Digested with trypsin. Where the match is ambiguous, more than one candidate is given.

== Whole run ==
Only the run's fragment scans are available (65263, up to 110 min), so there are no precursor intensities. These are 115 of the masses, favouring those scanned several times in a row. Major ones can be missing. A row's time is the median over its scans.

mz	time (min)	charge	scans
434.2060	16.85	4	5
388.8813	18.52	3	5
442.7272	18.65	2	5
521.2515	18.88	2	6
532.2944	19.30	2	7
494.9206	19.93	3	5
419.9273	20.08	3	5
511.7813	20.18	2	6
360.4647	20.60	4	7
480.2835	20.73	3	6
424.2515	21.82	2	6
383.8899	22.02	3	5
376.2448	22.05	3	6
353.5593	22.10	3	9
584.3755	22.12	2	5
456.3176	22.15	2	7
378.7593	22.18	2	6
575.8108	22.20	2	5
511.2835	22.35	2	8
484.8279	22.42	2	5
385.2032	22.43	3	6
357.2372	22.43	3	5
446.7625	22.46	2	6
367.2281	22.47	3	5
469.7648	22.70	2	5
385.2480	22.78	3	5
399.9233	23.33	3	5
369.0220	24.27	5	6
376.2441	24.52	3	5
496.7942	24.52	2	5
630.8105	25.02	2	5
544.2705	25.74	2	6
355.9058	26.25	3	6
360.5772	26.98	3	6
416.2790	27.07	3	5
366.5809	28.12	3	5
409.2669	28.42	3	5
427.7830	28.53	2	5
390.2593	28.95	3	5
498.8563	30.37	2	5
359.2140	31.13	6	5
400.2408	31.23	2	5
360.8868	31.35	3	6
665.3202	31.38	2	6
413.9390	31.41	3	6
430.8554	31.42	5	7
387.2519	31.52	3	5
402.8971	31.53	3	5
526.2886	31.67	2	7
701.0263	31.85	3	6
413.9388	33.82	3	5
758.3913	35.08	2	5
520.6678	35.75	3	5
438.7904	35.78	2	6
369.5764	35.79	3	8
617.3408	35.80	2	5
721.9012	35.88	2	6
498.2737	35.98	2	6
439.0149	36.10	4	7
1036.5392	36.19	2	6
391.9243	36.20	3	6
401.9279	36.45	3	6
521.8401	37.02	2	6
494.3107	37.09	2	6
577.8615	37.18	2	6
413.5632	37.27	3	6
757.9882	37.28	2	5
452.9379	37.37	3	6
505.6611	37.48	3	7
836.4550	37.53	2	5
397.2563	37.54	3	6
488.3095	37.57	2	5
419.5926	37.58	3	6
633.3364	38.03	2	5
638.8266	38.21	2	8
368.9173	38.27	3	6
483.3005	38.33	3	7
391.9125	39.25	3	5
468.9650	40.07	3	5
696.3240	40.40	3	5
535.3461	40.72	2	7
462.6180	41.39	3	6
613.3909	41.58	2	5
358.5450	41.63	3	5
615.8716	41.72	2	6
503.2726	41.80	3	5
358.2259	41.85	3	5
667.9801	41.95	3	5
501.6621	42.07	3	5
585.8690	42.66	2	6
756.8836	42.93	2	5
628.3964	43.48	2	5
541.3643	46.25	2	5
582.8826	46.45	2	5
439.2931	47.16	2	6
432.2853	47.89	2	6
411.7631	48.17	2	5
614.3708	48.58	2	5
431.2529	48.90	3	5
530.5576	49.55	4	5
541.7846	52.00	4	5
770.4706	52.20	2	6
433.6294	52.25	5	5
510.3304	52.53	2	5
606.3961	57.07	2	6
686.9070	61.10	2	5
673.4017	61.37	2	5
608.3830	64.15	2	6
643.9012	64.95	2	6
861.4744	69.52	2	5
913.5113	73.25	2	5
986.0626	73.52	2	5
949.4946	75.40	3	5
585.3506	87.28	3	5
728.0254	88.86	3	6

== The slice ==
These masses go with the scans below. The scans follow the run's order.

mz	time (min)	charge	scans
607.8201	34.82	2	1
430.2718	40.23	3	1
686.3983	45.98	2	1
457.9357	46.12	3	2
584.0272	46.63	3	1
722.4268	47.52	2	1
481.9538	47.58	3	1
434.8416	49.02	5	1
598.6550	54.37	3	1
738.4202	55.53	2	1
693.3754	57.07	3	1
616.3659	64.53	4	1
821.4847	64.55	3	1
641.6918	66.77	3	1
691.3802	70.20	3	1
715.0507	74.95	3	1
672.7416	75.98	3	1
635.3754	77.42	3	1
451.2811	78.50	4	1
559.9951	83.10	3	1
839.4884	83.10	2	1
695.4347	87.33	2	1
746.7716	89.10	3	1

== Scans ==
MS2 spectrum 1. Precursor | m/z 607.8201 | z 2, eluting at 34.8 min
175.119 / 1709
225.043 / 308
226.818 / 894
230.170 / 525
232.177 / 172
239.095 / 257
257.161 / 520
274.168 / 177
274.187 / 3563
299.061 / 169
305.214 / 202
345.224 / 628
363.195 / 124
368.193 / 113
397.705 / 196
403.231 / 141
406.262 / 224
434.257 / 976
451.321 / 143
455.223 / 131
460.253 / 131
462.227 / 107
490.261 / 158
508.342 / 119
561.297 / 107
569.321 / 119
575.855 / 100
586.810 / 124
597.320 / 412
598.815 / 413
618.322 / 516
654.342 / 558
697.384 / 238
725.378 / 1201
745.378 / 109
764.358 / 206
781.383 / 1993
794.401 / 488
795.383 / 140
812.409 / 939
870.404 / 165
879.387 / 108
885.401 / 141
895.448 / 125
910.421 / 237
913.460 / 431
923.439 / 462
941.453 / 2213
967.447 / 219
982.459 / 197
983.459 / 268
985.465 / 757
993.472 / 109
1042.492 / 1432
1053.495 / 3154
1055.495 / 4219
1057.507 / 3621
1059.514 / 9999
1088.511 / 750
What it could be:
* (+304.21)-EYGASEVR [99%]
Matched peaks:
y1	175.119
y2-NH3	257.161
y2	274.187
whole tag	305.214
y3	403.231
a1	406.262
b1	434.257
y4	490.261
y5	561.297
a2	569.321
b2	597.320
p-H2O^2	598.815
y6	618.322
b3	654.342
a4	697.384
b4	725.378
y7-NH3	764.358
y7	781.383
b5-H2O	794.401
b5	812.409
a6	913.460
b6-H2O	923.439
b6	941.453

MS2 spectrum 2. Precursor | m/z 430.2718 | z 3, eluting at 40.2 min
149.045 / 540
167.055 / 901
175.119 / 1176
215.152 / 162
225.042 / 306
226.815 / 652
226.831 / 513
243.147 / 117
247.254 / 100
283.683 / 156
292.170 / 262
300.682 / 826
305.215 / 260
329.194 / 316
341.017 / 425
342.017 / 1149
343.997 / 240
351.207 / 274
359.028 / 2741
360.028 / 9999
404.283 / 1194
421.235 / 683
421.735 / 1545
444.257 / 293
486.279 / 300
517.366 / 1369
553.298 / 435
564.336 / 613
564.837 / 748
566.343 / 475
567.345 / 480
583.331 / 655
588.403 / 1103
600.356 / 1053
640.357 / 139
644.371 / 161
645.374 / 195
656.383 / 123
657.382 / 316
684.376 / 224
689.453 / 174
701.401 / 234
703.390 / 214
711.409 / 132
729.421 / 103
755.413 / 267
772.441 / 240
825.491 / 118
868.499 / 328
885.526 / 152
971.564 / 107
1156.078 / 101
What it could be:
* (+304.21)-VLATPATRR [99%]
Matched peaks:
y1	175.119
y5-NH3^2	292.170
y5^2	300.682
whole tag	305.215
internal ATR	329.194
y6^2	351.207
b1	404.283
y4-NH3	486.279
b2	517.366
y5-NH3	583.331
b3	588.403
y5	600.356
y6-NH3	684.376
b4	689.453
y6	701.401
y7-NH3	755.413
y7	772.441
y8-NH3	868.499
y8	885.526

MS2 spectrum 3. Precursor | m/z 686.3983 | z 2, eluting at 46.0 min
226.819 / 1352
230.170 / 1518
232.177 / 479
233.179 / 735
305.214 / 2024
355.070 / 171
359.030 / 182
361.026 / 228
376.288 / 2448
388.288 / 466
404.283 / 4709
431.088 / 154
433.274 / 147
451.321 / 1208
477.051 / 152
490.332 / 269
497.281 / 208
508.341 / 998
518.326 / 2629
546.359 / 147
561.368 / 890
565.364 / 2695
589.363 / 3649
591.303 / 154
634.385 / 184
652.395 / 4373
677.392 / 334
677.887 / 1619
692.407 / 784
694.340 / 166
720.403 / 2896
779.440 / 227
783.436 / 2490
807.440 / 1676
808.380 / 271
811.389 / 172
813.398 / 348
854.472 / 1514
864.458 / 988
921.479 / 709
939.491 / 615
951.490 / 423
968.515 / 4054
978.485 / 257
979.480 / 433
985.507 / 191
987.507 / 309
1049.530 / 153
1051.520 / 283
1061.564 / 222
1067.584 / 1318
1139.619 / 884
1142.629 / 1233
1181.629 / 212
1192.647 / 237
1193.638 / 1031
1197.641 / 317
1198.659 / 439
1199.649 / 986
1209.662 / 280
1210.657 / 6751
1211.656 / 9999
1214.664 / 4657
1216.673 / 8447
What it could be:
* (+304.21)-VNAMSGGK(+304.21) [99%]
Matched peaks:
whole tag	305.214
a1	376.288
b1	404.283
y1	451.321
a2	490.332
y2	508.341
b2	518.326
a3	561.368
y3	565.364
b3	589.363
y4-H2O	634.385
y4	652.395
p-H2O^2	677.392
p-NH3^2	677.887
a4	692.407
b4	720.403
a5	779.440
y5	783.436
b5	807.440
y6	854.472
b6	864.458
b7	921.479
y7-NH3	951.490
y7	968.515

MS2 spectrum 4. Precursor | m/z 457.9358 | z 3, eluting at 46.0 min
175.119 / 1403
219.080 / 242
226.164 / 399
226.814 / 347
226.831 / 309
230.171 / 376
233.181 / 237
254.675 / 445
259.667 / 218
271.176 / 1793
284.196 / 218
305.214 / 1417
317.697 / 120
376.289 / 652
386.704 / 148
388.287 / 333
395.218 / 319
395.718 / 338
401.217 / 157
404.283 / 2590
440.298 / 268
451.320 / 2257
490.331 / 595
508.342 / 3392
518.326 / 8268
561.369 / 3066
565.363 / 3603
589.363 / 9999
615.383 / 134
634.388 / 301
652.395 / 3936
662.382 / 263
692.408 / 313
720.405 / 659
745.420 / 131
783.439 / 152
The same neutral mass as scan 3, at another charge and at about the same time. Shared peaks include scan 3's b2, b3, b4, y1, y2, y3, y4 and y5.
What it could be:
* (+304.21)-VNAMSGGK(+304.21) [99%]
Matched peaks:
internal MS	219.080
y1^2	226.164
y2^2	254.675
whole tag	305.214
y4-H2O^2	317.697
a1	376.289
b1	404.283
y1	451.320
a2	490.331
y2	508.342
b2	518.326
a3	561.369
y3	565.363
b3	589.363
y4-H2O	634.388
y4	652.395
a4	692.408
b4	720.405
y5	783.439

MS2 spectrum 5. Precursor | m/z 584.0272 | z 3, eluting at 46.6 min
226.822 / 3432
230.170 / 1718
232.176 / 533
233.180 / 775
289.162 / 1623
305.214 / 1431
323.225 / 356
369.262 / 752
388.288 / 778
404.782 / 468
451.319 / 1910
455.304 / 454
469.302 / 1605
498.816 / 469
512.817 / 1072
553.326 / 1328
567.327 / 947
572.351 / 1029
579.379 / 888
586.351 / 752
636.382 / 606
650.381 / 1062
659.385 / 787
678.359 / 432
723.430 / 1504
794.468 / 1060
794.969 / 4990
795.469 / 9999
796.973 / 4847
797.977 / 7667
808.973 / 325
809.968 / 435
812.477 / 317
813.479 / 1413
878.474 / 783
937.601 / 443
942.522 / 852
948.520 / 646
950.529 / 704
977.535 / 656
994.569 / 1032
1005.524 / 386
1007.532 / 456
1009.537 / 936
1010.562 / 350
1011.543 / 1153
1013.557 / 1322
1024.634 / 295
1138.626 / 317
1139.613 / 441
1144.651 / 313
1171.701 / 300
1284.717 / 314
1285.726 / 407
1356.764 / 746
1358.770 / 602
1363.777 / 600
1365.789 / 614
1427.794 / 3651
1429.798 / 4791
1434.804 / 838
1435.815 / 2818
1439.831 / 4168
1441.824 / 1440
What it could be:
* (+304.21)-K(+304.21)AESFQK(+304.21) [99%]
Matched peaks:
whole tag	305.214
b1^2	369.262
b2^2	404.782
y1	451.319
b3^2	469.302
b4^2	512.817
y2	579.379
b5^2	586.351
b6^2	650.381
y4-H2O	795.469
y4	813.479
b3	937.601
y5	942.522
y6	1013.557
b4	1024.634
b5	1171.701

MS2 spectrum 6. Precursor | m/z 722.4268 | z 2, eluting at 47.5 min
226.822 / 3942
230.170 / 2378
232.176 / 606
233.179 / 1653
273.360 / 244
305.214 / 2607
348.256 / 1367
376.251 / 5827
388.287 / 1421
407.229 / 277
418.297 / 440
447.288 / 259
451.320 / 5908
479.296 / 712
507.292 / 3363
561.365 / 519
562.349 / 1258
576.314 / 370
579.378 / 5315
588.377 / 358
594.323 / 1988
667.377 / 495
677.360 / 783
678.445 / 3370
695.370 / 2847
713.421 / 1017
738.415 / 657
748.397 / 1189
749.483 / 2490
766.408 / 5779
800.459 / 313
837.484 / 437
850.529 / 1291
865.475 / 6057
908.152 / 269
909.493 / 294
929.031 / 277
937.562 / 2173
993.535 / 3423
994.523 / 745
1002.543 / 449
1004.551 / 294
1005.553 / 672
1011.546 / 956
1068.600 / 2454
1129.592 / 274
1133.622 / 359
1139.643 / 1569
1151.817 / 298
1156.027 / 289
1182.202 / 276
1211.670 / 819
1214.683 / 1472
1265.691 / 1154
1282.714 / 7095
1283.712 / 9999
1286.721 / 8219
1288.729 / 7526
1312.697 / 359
What it could be:
* (+304.21)-AMSTAVQK(+304.21) [99%]
Matched peaks:
whole tag	305.214
a1	348.256
b1	376.251
y1	451.320
a2	479.296
b2	507.292
y2-H2O	561.365
y2-NH3	562.349
b3-H2O	576.314
y2	579.378
b3	594.323
a4	667.377
b4-H2O	677.360
y3	678.445
b4	695.370
p-H2O^2	713.421
a5	738.415
b5-H2O	748.397
y4	749.483
b5	766.408
a6	837.484
y5	850.529
b6	865.475
y6	937.562
b7	993.535
y7	1068.600

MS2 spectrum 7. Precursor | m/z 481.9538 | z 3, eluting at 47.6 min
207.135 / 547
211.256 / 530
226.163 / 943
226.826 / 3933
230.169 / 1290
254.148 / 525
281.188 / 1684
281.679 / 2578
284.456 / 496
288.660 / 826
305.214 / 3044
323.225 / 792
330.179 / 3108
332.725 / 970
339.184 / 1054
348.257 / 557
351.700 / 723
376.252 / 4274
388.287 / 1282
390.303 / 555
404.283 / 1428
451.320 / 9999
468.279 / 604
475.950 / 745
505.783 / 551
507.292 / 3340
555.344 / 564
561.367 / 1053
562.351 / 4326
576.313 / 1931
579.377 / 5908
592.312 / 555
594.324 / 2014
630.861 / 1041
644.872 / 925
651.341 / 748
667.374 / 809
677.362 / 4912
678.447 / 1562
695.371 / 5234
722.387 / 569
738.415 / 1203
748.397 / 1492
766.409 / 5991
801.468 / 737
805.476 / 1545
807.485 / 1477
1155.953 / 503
The same neutral mass as scan 6, at another charge and at about the same time. Shared peaks include scan 6's b1, b2, b3, b4, b5, y1, y2 and y3.
What it could be:
* (+304.21)-AMSTAVQK(+304.21) [99%]
Matched peaks:
y1^2	226.163
y2-NH3^2	281.679
whole tag	305.214
a1	348.257
b1	376.252
y1	451.320
p-H2O^3	475.950
b2	507.292
y2-H2O	561.367
y2-NH3	562.351
b3-H2O	576.313
y2	579.377
b3	594.324
a4	667.374
b4-H2O	677.362
y3	678.447
b4	695.371
a5	738.415
b5-H2O	748.397
b5	766.409

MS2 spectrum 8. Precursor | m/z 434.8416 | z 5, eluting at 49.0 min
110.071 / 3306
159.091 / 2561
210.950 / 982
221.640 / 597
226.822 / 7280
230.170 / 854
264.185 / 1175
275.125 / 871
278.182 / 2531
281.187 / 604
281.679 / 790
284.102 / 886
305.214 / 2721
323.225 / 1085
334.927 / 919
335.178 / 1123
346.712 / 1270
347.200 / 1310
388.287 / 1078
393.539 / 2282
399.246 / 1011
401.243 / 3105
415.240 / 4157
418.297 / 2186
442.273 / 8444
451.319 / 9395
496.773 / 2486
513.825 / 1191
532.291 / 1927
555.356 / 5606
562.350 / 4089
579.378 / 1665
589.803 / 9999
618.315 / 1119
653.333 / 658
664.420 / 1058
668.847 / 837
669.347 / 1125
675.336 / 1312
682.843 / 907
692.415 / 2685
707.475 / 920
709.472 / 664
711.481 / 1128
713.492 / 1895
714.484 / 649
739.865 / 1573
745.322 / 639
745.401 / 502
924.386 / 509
What it could be:
* (+304.21)-IHHHYADWNLQK(+304.21) [99%]
Matched peaks:
imm. H	110.071
imm. W	159.091
internal HH	275.125
b2^2	278.182
y2-NH3^2	281.679
whole tag	305.214
b3^2	346.712
b7^3	393.539
b4^2	415.240
b1	418.297
y1	451.319
b5^2	496.773
b6^2	532.291
b2	555.356
y2-NH3	562.350
y2	579.378
b7^2	589.803
a3	664.420
b8^2	682.843
b3	692.415
b9^2	739.865

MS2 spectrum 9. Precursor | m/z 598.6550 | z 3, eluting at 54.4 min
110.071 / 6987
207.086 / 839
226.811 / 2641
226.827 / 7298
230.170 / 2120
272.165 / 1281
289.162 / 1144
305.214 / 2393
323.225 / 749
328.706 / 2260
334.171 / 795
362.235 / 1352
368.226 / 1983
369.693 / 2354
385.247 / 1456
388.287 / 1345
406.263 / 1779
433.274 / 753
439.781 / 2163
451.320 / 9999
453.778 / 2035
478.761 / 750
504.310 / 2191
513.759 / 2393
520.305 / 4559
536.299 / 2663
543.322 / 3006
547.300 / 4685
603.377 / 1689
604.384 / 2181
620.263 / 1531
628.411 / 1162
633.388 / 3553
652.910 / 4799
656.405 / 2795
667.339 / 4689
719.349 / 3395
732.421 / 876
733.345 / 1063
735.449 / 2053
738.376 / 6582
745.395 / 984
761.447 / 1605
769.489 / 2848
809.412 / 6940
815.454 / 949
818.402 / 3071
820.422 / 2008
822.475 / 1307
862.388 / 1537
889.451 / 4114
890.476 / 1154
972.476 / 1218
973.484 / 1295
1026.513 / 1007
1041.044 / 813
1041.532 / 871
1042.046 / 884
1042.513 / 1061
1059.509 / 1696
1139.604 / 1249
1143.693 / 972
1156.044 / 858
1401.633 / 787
What it could be:
* (+304.21)-GSSMAAYSHFK(+304.21) [99%]
Matched peaks:
imm. H	110.071
whole tag	305.214
b1	362.235
y3^2	368.226
y1	451.320
b3	536.299
b4	667.339
y3	735.449
b5	738.376
b6	809.412
y4	822.475
b7	972.476
b7 M+1	973.484
b8	1059.509

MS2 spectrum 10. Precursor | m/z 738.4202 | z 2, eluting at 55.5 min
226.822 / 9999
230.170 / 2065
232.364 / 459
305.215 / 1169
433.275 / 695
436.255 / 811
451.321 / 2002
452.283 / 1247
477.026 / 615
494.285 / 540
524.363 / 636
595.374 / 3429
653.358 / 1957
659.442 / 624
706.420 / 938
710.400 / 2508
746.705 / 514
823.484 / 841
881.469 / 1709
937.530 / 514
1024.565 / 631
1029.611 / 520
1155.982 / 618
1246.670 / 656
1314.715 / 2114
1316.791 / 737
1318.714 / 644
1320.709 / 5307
What it could be:
* (+304.21)-FSNIDGSK(+304.21) [99%]
Matched peaks:
whole tag	305.215
y1	451.321
b1	452.283
y3	595.374
b3	653.358
y4	710.400
y5	823.484
b5	881.469
y6	937.530
y7	1024.565

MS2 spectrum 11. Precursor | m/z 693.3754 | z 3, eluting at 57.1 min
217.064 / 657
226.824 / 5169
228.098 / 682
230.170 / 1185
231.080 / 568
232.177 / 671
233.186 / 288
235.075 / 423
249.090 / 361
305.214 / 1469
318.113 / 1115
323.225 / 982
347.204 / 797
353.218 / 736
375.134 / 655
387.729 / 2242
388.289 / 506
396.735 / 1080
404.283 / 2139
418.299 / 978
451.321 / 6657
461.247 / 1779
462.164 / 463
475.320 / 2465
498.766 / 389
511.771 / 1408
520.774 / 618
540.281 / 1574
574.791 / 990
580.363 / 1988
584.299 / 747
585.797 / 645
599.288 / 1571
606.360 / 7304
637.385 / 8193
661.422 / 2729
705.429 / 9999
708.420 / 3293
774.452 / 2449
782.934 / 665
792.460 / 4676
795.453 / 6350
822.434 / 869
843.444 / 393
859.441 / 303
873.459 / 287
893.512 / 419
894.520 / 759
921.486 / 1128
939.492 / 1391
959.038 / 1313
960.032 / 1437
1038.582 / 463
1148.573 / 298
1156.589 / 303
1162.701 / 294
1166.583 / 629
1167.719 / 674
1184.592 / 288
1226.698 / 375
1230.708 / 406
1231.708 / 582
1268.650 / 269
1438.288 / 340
What it could be:
* (+304.21)-VAMVSM(+15.99)TGSVSAGEK(+304.21) [99%]
Matched peaks:
internal SM(+15.99)-H2O	217.064
internal M(+15.99)T-H2O	231.080
internal SM(+15.99)	235.075
internal M(+15.99)T	249.090
whole tag	305.214
b1	404.283
y1	451.321
b2	475.320
y2	580.363
b3	606.360
y3	637.385
b4	705.429
y4	708.420
b5-H2O	774.452
b5	792.460
y5	795.453
y6	894.520
b6-H2O	921.486
b6	939.492
y8	1038.582
b9-H2O	1166.583
b9	1184.592
y10-H2O	1268.650

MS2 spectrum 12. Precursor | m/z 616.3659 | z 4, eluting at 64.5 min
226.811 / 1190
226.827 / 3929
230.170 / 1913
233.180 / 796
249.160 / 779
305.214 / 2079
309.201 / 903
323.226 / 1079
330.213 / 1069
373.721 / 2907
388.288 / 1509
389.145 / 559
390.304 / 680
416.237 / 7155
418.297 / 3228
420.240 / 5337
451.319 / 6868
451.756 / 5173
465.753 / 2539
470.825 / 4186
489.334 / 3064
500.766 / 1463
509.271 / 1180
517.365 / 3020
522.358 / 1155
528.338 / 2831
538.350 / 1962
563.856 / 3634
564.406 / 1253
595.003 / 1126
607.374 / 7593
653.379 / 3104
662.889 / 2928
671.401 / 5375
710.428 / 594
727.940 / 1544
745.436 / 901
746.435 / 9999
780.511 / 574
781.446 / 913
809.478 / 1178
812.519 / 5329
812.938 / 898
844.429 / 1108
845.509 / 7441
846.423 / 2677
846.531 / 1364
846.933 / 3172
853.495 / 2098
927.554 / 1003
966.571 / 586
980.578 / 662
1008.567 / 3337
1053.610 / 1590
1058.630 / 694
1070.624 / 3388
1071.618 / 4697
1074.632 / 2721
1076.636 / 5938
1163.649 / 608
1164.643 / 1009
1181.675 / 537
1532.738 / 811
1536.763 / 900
What it could be:
* (+304.21)-LAQEVYIQSADGK(+304.21)K(+304.21) [99%]
Matched peaks:
whole tag	305.214
a1	390.304
b1	418.297
y1	451.319
y3^2	470.825
b2	489.334
y4^2	528.338
y5^2	563.856
y6^2	607.374
y7-NH3^2	662.889
y7^2	671.401
y8^2	727.940
b4	746.435
y9^2	809.478
b5	845.509
a6	980.578
b6	1008.567

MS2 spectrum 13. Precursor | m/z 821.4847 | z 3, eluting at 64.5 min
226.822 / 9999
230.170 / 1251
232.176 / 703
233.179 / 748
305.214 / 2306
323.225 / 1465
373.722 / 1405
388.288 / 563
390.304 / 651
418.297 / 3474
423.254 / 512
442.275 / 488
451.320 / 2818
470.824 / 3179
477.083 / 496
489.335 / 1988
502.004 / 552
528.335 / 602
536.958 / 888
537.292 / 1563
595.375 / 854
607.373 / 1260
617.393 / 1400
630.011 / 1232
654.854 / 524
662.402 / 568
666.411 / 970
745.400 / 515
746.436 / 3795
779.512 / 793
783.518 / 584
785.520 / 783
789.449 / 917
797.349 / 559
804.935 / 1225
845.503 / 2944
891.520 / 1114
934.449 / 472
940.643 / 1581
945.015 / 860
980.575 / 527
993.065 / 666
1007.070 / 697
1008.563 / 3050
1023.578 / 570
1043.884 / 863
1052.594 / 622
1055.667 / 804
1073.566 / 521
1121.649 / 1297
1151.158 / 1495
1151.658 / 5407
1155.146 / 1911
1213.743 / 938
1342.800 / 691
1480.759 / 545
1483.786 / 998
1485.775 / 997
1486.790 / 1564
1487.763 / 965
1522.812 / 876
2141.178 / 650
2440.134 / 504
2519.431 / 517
The same neutral mass as scan 12, in a different charge state and at about the same time. Shared peaks include scan 12's b2, b4, b5, b6, y1, y3^2, y4^2 and y6^2.
What it could be:
* (+304.21)-LAQEVYIQSADGK(+304.21)K(+304.21) [99%]
Matched peaks:
whole tag	305.214
a1	390.304
b1	418.297
y1	451.320
y3^2	470.824
b2	489.335
y4^2	528.335
y6^2	607.373
b3	617.393
y7-H2O^2	662.402
b4	746.436
b5	845.503
y3	940.643
a6	980.575
b6	1008.563
y4	1055.667
b7	1121.649
y6	1213.743
b11	1522.812

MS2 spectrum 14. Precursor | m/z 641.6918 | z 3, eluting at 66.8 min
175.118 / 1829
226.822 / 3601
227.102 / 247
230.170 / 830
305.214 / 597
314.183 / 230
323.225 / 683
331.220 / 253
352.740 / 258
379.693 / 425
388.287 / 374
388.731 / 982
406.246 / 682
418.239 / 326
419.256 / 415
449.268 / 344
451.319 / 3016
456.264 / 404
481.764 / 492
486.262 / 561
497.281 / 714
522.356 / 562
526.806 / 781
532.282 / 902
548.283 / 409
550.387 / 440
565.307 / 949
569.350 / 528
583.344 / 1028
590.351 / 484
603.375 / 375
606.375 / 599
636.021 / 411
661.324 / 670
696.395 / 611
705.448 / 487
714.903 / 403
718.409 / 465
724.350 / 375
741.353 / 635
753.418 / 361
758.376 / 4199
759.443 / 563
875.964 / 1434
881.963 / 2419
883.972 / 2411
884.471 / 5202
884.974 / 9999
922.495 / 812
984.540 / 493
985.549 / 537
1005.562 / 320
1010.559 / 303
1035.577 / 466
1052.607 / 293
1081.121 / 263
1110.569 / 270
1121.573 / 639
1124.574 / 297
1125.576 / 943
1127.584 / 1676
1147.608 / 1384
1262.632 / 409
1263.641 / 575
What it could be:
* (+304.21)-SLRDYLLPENSGVR [99%]
Matched peaks:
y1	175.118
whole tag	305.214
y3-NH3	314.183
b3^2	331.220
y7^2	379.693
b4^2	388.731
y4	418.239
b6^2	526.806
y5	532.282
internal LRDY	548.283
y10-H2O^2	565.307
b7^2	583.344
p-NH3^3	636.021
y6	661.324
b9^2	696.395
y7-NH3	741.353
b10^2	753.418
y7	758.376
b5-NH3	922.495
y9	984.540
y9 M+1	985.549
b6-NH3	1035.577
b6	1052.607
y10	1147.608
y11	1262.632
y11 M+1	1263.641

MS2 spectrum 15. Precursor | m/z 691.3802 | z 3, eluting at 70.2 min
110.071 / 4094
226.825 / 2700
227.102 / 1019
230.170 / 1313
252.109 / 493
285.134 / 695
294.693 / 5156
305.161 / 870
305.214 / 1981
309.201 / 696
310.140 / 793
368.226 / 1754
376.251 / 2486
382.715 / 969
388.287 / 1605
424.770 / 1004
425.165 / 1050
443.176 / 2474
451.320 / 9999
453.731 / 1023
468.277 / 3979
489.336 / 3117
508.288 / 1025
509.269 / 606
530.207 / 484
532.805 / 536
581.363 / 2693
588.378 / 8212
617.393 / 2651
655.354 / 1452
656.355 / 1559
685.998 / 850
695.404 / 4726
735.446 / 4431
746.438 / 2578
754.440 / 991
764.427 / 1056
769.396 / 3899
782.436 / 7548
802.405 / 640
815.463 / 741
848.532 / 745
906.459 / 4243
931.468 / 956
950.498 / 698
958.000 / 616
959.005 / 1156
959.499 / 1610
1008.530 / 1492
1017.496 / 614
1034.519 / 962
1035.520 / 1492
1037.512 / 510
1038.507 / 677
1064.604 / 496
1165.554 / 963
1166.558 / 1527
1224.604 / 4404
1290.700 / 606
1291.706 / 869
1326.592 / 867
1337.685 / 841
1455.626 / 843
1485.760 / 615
What it could be:
* (+304.21)-YLNSPETDIFHK(+304.21) [99%]
Matched peaks:
imm. H	110.071
internal PE	227.102
internal FH	285.134
y2^2	294.693
whole tag	305.214
y3^2	368.226
y4^2	424.770
internal PETD	443.176
y1	451.320
b1	468.277
y6^2	532.805
b2	581.363
y2	588.378
b3	695.404
y3	735.446
a4	754.440
b4-H2O	764.427
b4	782.436
b11-H2O^2	802.405
y4	848.532
b6	1008.530
y6	1064.604
b8	1224.604
y8	1290.700
y8 M+1	1291.706
b9	1337.685

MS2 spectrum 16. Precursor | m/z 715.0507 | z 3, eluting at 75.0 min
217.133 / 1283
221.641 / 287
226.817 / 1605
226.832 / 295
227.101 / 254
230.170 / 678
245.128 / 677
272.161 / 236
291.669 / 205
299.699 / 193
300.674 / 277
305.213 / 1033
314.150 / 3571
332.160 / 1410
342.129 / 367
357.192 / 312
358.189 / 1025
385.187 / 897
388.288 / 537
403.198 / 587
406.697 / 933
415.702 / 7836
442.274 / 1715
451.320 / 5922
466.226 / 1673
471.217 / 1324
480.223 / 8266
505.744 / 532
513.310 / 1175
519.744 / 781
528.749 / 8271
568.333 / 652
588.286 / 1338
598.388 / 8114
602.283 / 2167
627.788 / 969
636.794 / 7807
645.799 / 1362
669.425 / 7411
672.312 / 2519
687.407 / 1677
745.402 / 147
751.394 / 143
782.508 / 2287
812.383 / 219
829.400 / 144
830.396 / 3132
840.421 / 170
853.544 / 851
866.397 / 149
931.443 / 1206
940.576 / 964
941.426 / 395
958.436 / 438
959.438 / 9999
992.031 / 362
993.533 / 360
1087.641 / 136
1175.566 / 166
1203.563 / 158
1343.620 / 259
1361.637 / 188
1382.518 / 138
What it could be:
* (+304.21)-HASDDEPFSALAFK(+304.21) [99%]
Matched peaks:
internal PF-CO	217.133
b1^2	221.641
internal EP	227.101
internal PF	245.128
internal SAL	272.161
b3-H2O^2	291.669
y2^2	299.699
b3^2	300.674
whole tag	305.213
internal PFS-H2O	314.150
internal PFS	332.160
internal DEP	342.129
b4^2	358.189
internal PFSA	403.198
b5-H2O^2	406.697
b5^2	415.702
b1	442.274
y1	451.320
b6-H2O^2	471.217
b6^2	480.223
b2	513.310
b7-H2O^2	519.744
b7^2	528.749
y2	598.388
b8^2	602.283
b9-H2O^2	636.794
b9^2	645.799
y3	669.425
b10-H2O^2	672.312
y4	782.508
b5-H2O	812.383
b5	830.396
y5	853.544
a6	931.443
y6	940.576
b6-H2O	941.426
b6	959.438
y7	1087.641
a8	1175.566
b8	1203.563
b10-H2O	1343.620
b10	1361.637

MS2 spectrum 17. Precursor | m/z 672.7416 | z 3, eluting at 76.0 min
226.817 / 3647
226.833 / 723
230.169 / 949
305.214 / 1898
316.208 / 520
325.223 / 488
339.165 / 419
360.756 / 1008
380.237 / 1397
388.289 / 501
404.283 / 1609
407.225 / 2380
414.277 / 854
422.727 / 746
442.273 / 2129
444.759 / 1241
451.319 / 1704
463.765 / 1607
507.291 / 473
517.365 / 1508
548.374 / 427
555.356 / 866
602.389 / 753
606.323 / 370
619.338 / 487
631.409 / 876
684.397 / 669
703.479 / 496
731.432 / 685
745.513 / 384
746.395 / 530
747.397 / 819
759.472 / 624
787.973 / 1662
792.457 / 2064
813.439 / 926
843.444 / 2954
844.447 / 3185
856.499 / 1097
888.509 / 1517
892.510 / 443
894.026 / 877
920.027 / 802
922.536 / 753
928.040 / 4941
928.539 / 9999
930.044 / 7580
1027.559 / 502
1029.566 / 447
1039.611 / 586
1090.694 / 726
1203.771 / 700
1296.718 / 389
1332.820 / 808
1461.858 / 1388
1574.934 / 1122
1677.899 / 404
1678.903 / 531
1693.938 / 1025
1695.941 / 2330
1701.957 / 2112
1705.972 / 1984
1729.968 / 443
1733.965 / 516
What it could be:
* (+304.21)-HIEELIQELRK(+304.21) [99%]
Matched peaks:
whole tag	305.214
y3^2	360.756
b4^2	407.225
a1	414.277
b1	442.273
y1	451.319
b5^2	463.765
b2	555.356
y7^2	602.389
b3	684.397
y3-NH3	703.479
y9^2	731.432
y10^2	787.973
b4	813.439
b6	1039.611
y6	1090.694
y7	1203.771
b8	1296.718
y8	1332.820
y9	1461.858
y10	1574.934
Further peaks fit a co-eluting peptide: (+304.21)-VLNQEVLAPGAAFQPR (3+, m/z 672.05): b2 517.365, b3 631.409, y7 746.395, b4 759.472, y8 843.444, b5 888.509

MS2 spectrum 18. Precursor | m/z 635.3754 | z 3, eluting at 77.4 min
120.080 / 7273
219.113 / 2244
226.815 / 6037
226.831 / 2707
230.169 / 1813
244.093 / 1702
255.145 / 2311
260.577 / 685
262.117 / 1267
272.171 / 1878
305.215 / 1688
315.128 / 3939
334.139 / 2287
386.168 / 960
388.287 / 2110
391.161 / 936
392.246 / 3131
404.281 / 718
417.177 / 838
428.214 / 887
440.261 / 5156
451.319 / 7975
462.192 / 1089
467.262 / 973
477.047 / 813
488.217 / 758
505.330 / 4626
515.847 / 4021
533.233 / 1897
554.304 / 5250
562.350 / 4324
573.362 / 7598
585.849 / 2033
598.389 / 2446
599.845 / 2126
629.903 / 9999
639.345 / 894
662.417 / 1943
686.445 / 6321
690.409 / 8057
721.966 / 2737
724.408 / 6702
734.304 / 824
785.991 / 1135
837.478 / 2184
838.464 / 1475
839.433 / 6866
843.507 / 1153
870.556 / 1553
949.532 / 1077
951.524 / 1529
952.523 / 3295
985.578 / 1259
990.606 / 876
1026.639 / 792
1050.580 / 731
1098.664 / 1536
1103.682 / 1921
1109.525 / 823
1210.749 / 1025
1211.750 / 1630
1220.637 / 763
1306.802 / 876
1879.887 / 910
What it could be:
* AFDQAIIDK(+304.21)FK(+304.21) [99%]
Matched peaks:
imm. F	120.080
b2	219.113
whole tag	305.215
internal DQA	315.128
b3	334.139
internal FDQ	391.161
internal DQAI	428.214
y1	451.319
b4	462.192
y3^2	515.847
b5	533.233
y4^2	573.362
y2	598.389
y5^2	629.903
y6^2	686.445
y7^2	721.966
y8^2	785.991
y9^2	843.507

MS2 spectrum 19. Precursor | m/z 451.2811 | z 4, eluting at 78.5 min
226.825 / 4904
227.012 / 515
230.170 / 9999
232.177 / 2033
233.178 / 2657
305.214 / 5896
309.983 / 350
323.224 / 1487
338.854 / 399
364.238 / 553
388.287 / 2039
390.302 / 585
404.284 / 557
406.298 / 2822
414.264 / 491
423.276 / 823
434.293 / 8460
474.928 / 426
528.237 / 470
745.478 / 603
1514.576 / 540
What it could be: none found

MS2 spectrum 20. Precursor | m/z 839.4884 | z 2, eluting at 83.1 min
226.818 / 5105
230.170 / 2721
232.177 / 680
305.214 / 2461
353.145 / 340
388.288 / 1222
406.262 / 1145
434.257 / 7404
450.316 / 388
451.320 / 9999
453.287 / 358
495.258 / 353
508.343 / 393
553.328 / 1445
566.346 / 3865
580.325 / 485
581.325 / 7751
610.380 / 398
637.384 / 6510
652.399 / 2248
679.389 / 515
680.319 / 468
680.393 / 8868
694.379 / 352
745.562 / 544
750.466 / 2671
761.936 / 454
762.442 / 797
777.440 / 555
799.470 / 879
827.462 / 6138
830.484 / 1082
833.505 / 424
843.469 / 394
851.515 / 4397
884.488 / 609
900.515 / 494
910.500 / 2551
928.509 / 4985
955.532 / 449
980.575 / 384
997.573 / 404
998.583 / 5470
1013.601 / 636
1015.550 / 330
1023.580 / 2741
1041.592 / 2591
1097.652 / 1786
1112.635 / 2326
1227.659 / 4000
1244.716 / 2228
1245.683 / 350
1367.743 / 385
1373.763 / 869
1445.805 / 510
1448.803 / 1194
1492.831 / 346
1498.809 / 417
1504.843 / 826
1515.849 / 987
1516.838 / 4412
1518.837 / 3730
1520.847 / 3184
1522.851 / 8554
What it could be:
* (+304.21)-EFVFTIADK(+304.21) [99%]
Matched peaks:
whole tag	305.214
a1	406.262
b1	434.257
y1	451.320
internal FVFT	495.258
a2	553.328
y2	566.346
b2	581.325
y3	637.384
a3	652.399
b3	680.393
y4	750.466
a4	799.470
b4	827.462
p-H2O^2	830.484
y5-H2O	833.505
y5	851.515
a5	900.515
b5-H2O	910.500
b5	928.509
y6-H2O	980.575
y6	998.583
a6	1013.601
b6-H2O	1023.580
b6	1041.592
y7	1097.652
b7	1112.635
b8	1227.659
y8	1244.716

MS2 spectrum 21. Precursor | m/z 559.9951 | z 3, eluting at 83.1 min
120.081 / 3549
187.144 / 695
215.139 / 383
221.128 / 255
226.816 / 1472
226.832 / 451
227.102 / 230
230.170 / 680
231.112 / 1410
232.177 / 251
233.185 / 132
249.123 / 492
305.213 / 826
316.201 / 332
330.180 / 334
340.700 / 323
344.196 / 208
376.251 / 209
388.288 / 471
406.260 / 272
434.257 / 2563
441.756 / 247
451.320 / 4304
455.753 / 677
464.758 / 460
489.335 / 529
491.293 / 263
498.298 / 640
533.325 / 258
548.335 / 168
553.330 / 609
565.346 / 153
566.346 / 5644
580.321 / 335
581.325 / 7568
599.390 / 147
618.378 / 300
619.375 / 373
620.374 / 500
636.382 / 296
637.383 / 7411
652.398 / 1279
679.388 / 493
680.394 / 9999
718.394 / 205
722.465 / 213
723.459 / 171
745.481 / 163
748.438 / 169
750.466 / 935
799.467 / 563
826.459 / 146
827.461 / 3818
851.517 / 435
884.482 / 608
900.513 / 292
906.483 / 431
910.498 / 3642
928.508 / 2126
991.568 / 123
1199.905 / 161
Same neutral mass as scan 20, at another charge and at about the same time. The peaks in common include that scan's b3, b4, b5, y1, y2, y3, y4 and y5.
What it could be:
* (+304.21)-EFVFTIADK(+304.21) [99%]
Matched peaks:
imm. F	120.081
internal TI-CO	187.144
internal TI	215.139
internal FT-CO	221.128
internal FT-H2O	231.112
internal FT	249.123
whole tag	305.213
a1	406.260
b1	434.257
y1	451.320
y2-H2O	548.335
a2	553.330
y2	566.346
b2	581.325
y3-H2O	619.375
y3	637.383
a3	652.398
b3	680.394
y4	750.466
a4	799.467
b4	827.461
y5	851.517
a5	900.513
b5-H2O	910.498
b5	928.508

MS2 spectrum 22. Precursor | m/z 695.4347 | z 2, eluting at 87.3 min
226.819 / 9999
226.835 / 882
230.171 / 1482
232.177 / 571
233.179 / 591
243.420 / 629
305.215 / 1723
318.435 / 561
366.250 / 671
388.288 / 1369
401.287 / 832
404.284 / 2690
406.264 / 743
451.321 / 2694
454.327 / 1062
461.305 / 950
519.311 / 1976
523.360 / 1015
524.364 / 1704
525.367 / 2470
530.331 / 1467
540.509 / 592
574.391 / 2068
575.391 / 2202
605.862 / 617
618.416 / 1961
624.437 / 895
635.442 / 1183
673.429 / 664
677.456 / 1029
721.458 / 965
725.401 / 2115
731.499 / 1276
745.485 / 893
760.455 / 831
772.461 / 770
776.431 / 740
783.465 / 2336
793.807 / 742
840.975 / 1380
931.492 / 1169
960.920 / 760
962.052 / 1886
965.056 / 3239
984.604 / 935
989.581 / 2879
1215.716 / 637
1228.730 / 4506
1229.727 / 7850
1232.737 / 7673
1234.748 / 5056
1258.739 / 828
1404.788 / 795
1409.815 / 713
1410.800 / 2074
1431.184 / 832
What it could be:
* (+304.21)-TVLIQ(+0.98)ELIR [70%]
Matched peaks:
whole tag	305.215
y3	401.287
b1	406.264
y4	530.331
b3	618.416
b4	731.499
y6	772.461
y8	984.604
b6	989.581

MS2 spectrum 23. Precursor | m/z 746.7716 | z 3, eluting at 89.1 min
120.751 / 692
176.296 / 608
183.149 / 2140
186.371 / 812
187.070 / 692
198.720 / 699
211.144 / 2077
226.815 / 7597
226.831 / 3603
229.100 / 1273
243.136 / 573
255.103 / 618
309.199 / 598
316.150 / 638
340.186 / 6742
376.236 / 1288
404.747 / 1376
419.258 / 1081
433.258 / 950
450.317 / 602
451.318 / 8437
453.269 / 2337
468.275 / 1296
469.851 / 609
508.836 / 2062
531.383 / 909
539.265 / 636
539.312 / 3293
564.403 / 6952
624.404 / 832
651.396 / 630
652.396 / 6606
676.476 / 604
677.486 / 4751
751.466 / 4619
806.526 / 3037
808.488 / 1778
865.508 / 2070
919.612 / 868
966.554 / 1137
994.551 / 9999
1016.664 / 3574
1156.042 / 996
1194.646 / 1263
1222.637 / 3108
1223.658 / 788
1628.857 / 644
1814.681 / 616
What it could be:
* (+304.21)-YAIVGGEPMPLELIK(+304.21) [99%]
Matched peaks:
internal PL-CO	183.149
internal GE	187.070
internal PL	211.144
internal PM	229.100
internal PLE	340.186
y1	451.318
internal PLEL	453.269
b1	468.275
y6^2	508.836
b2	539.312
y2	564.403
a3	624.404
b3	652.396
y3	677.486
b4	751.466
y4	806.526
b5	808.488
b6	865.508
y5	919.612
a7	966.554
b7	994.551
y6	1016.664
a9	1194.646
b9	1222.637

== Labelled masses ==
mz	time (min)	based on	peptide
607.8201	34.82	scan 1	(+304.21)-EYGASEVR
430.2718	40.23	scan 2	(+304.21)-VLATPATRR
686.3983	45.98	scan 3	(+304.21)-VNAMSGGK(+304.21)
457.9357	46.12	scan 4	(+304.21)-VNAMSGGK(+304.21)
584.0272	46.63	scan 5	(+304.21)-K(+304.21)AESFQK(+304.21)
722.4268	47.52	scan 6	(+304.21)-AMSTAVQK(+304.21)
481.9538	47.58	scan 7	(+304.21)-AMSTAVQK(+304.21)
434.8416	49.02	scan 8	(+304.21)-IHHHYADWNLQK(+304.21)
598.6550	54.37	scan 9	(+304.21)-GSSMAAYSHFK(+304.21)
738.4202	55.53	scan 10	(+304.21)-FSNIDGSK(+304.21)
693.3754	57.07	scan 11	(+304.21)-VAMVSM(+15.99)TGSVSAGEK(+304.21)
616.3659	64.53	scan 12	(+304.21)-LAQEVYIQSADGK(+304.21)K(+304.21)
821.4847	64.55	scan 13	(+304.21)-LAQEVYIQSADGK(+304.21)K(+304.21)
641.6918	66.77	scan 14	(+304.21)-SLRDYLLPENSGVR
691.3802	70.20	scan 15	(+304.21)-YLNSPETDIFHK(+304.21)
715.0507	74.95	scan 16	(+304.21)-HASDDEPFSALAFK(+304.21)
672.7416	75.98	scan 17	(+304.21)-HIEELIQELRK(+304.21)
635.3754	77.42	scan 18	AFDQAIIDK(+304.21)FK(+304.21)
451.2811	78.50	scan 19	unknown
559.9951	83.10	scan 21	(+304.21)-EFVFTIADK(+304.21)
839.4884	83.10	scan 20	(+304.21)-EFVFTIADK(+304.21)
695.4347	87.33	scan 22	(+304.21)-TVLIQ(+0.98)ELIR (uncertain)
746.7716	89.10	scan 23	(+304.21)-YAIVGGEPMPLELIK(+304.21)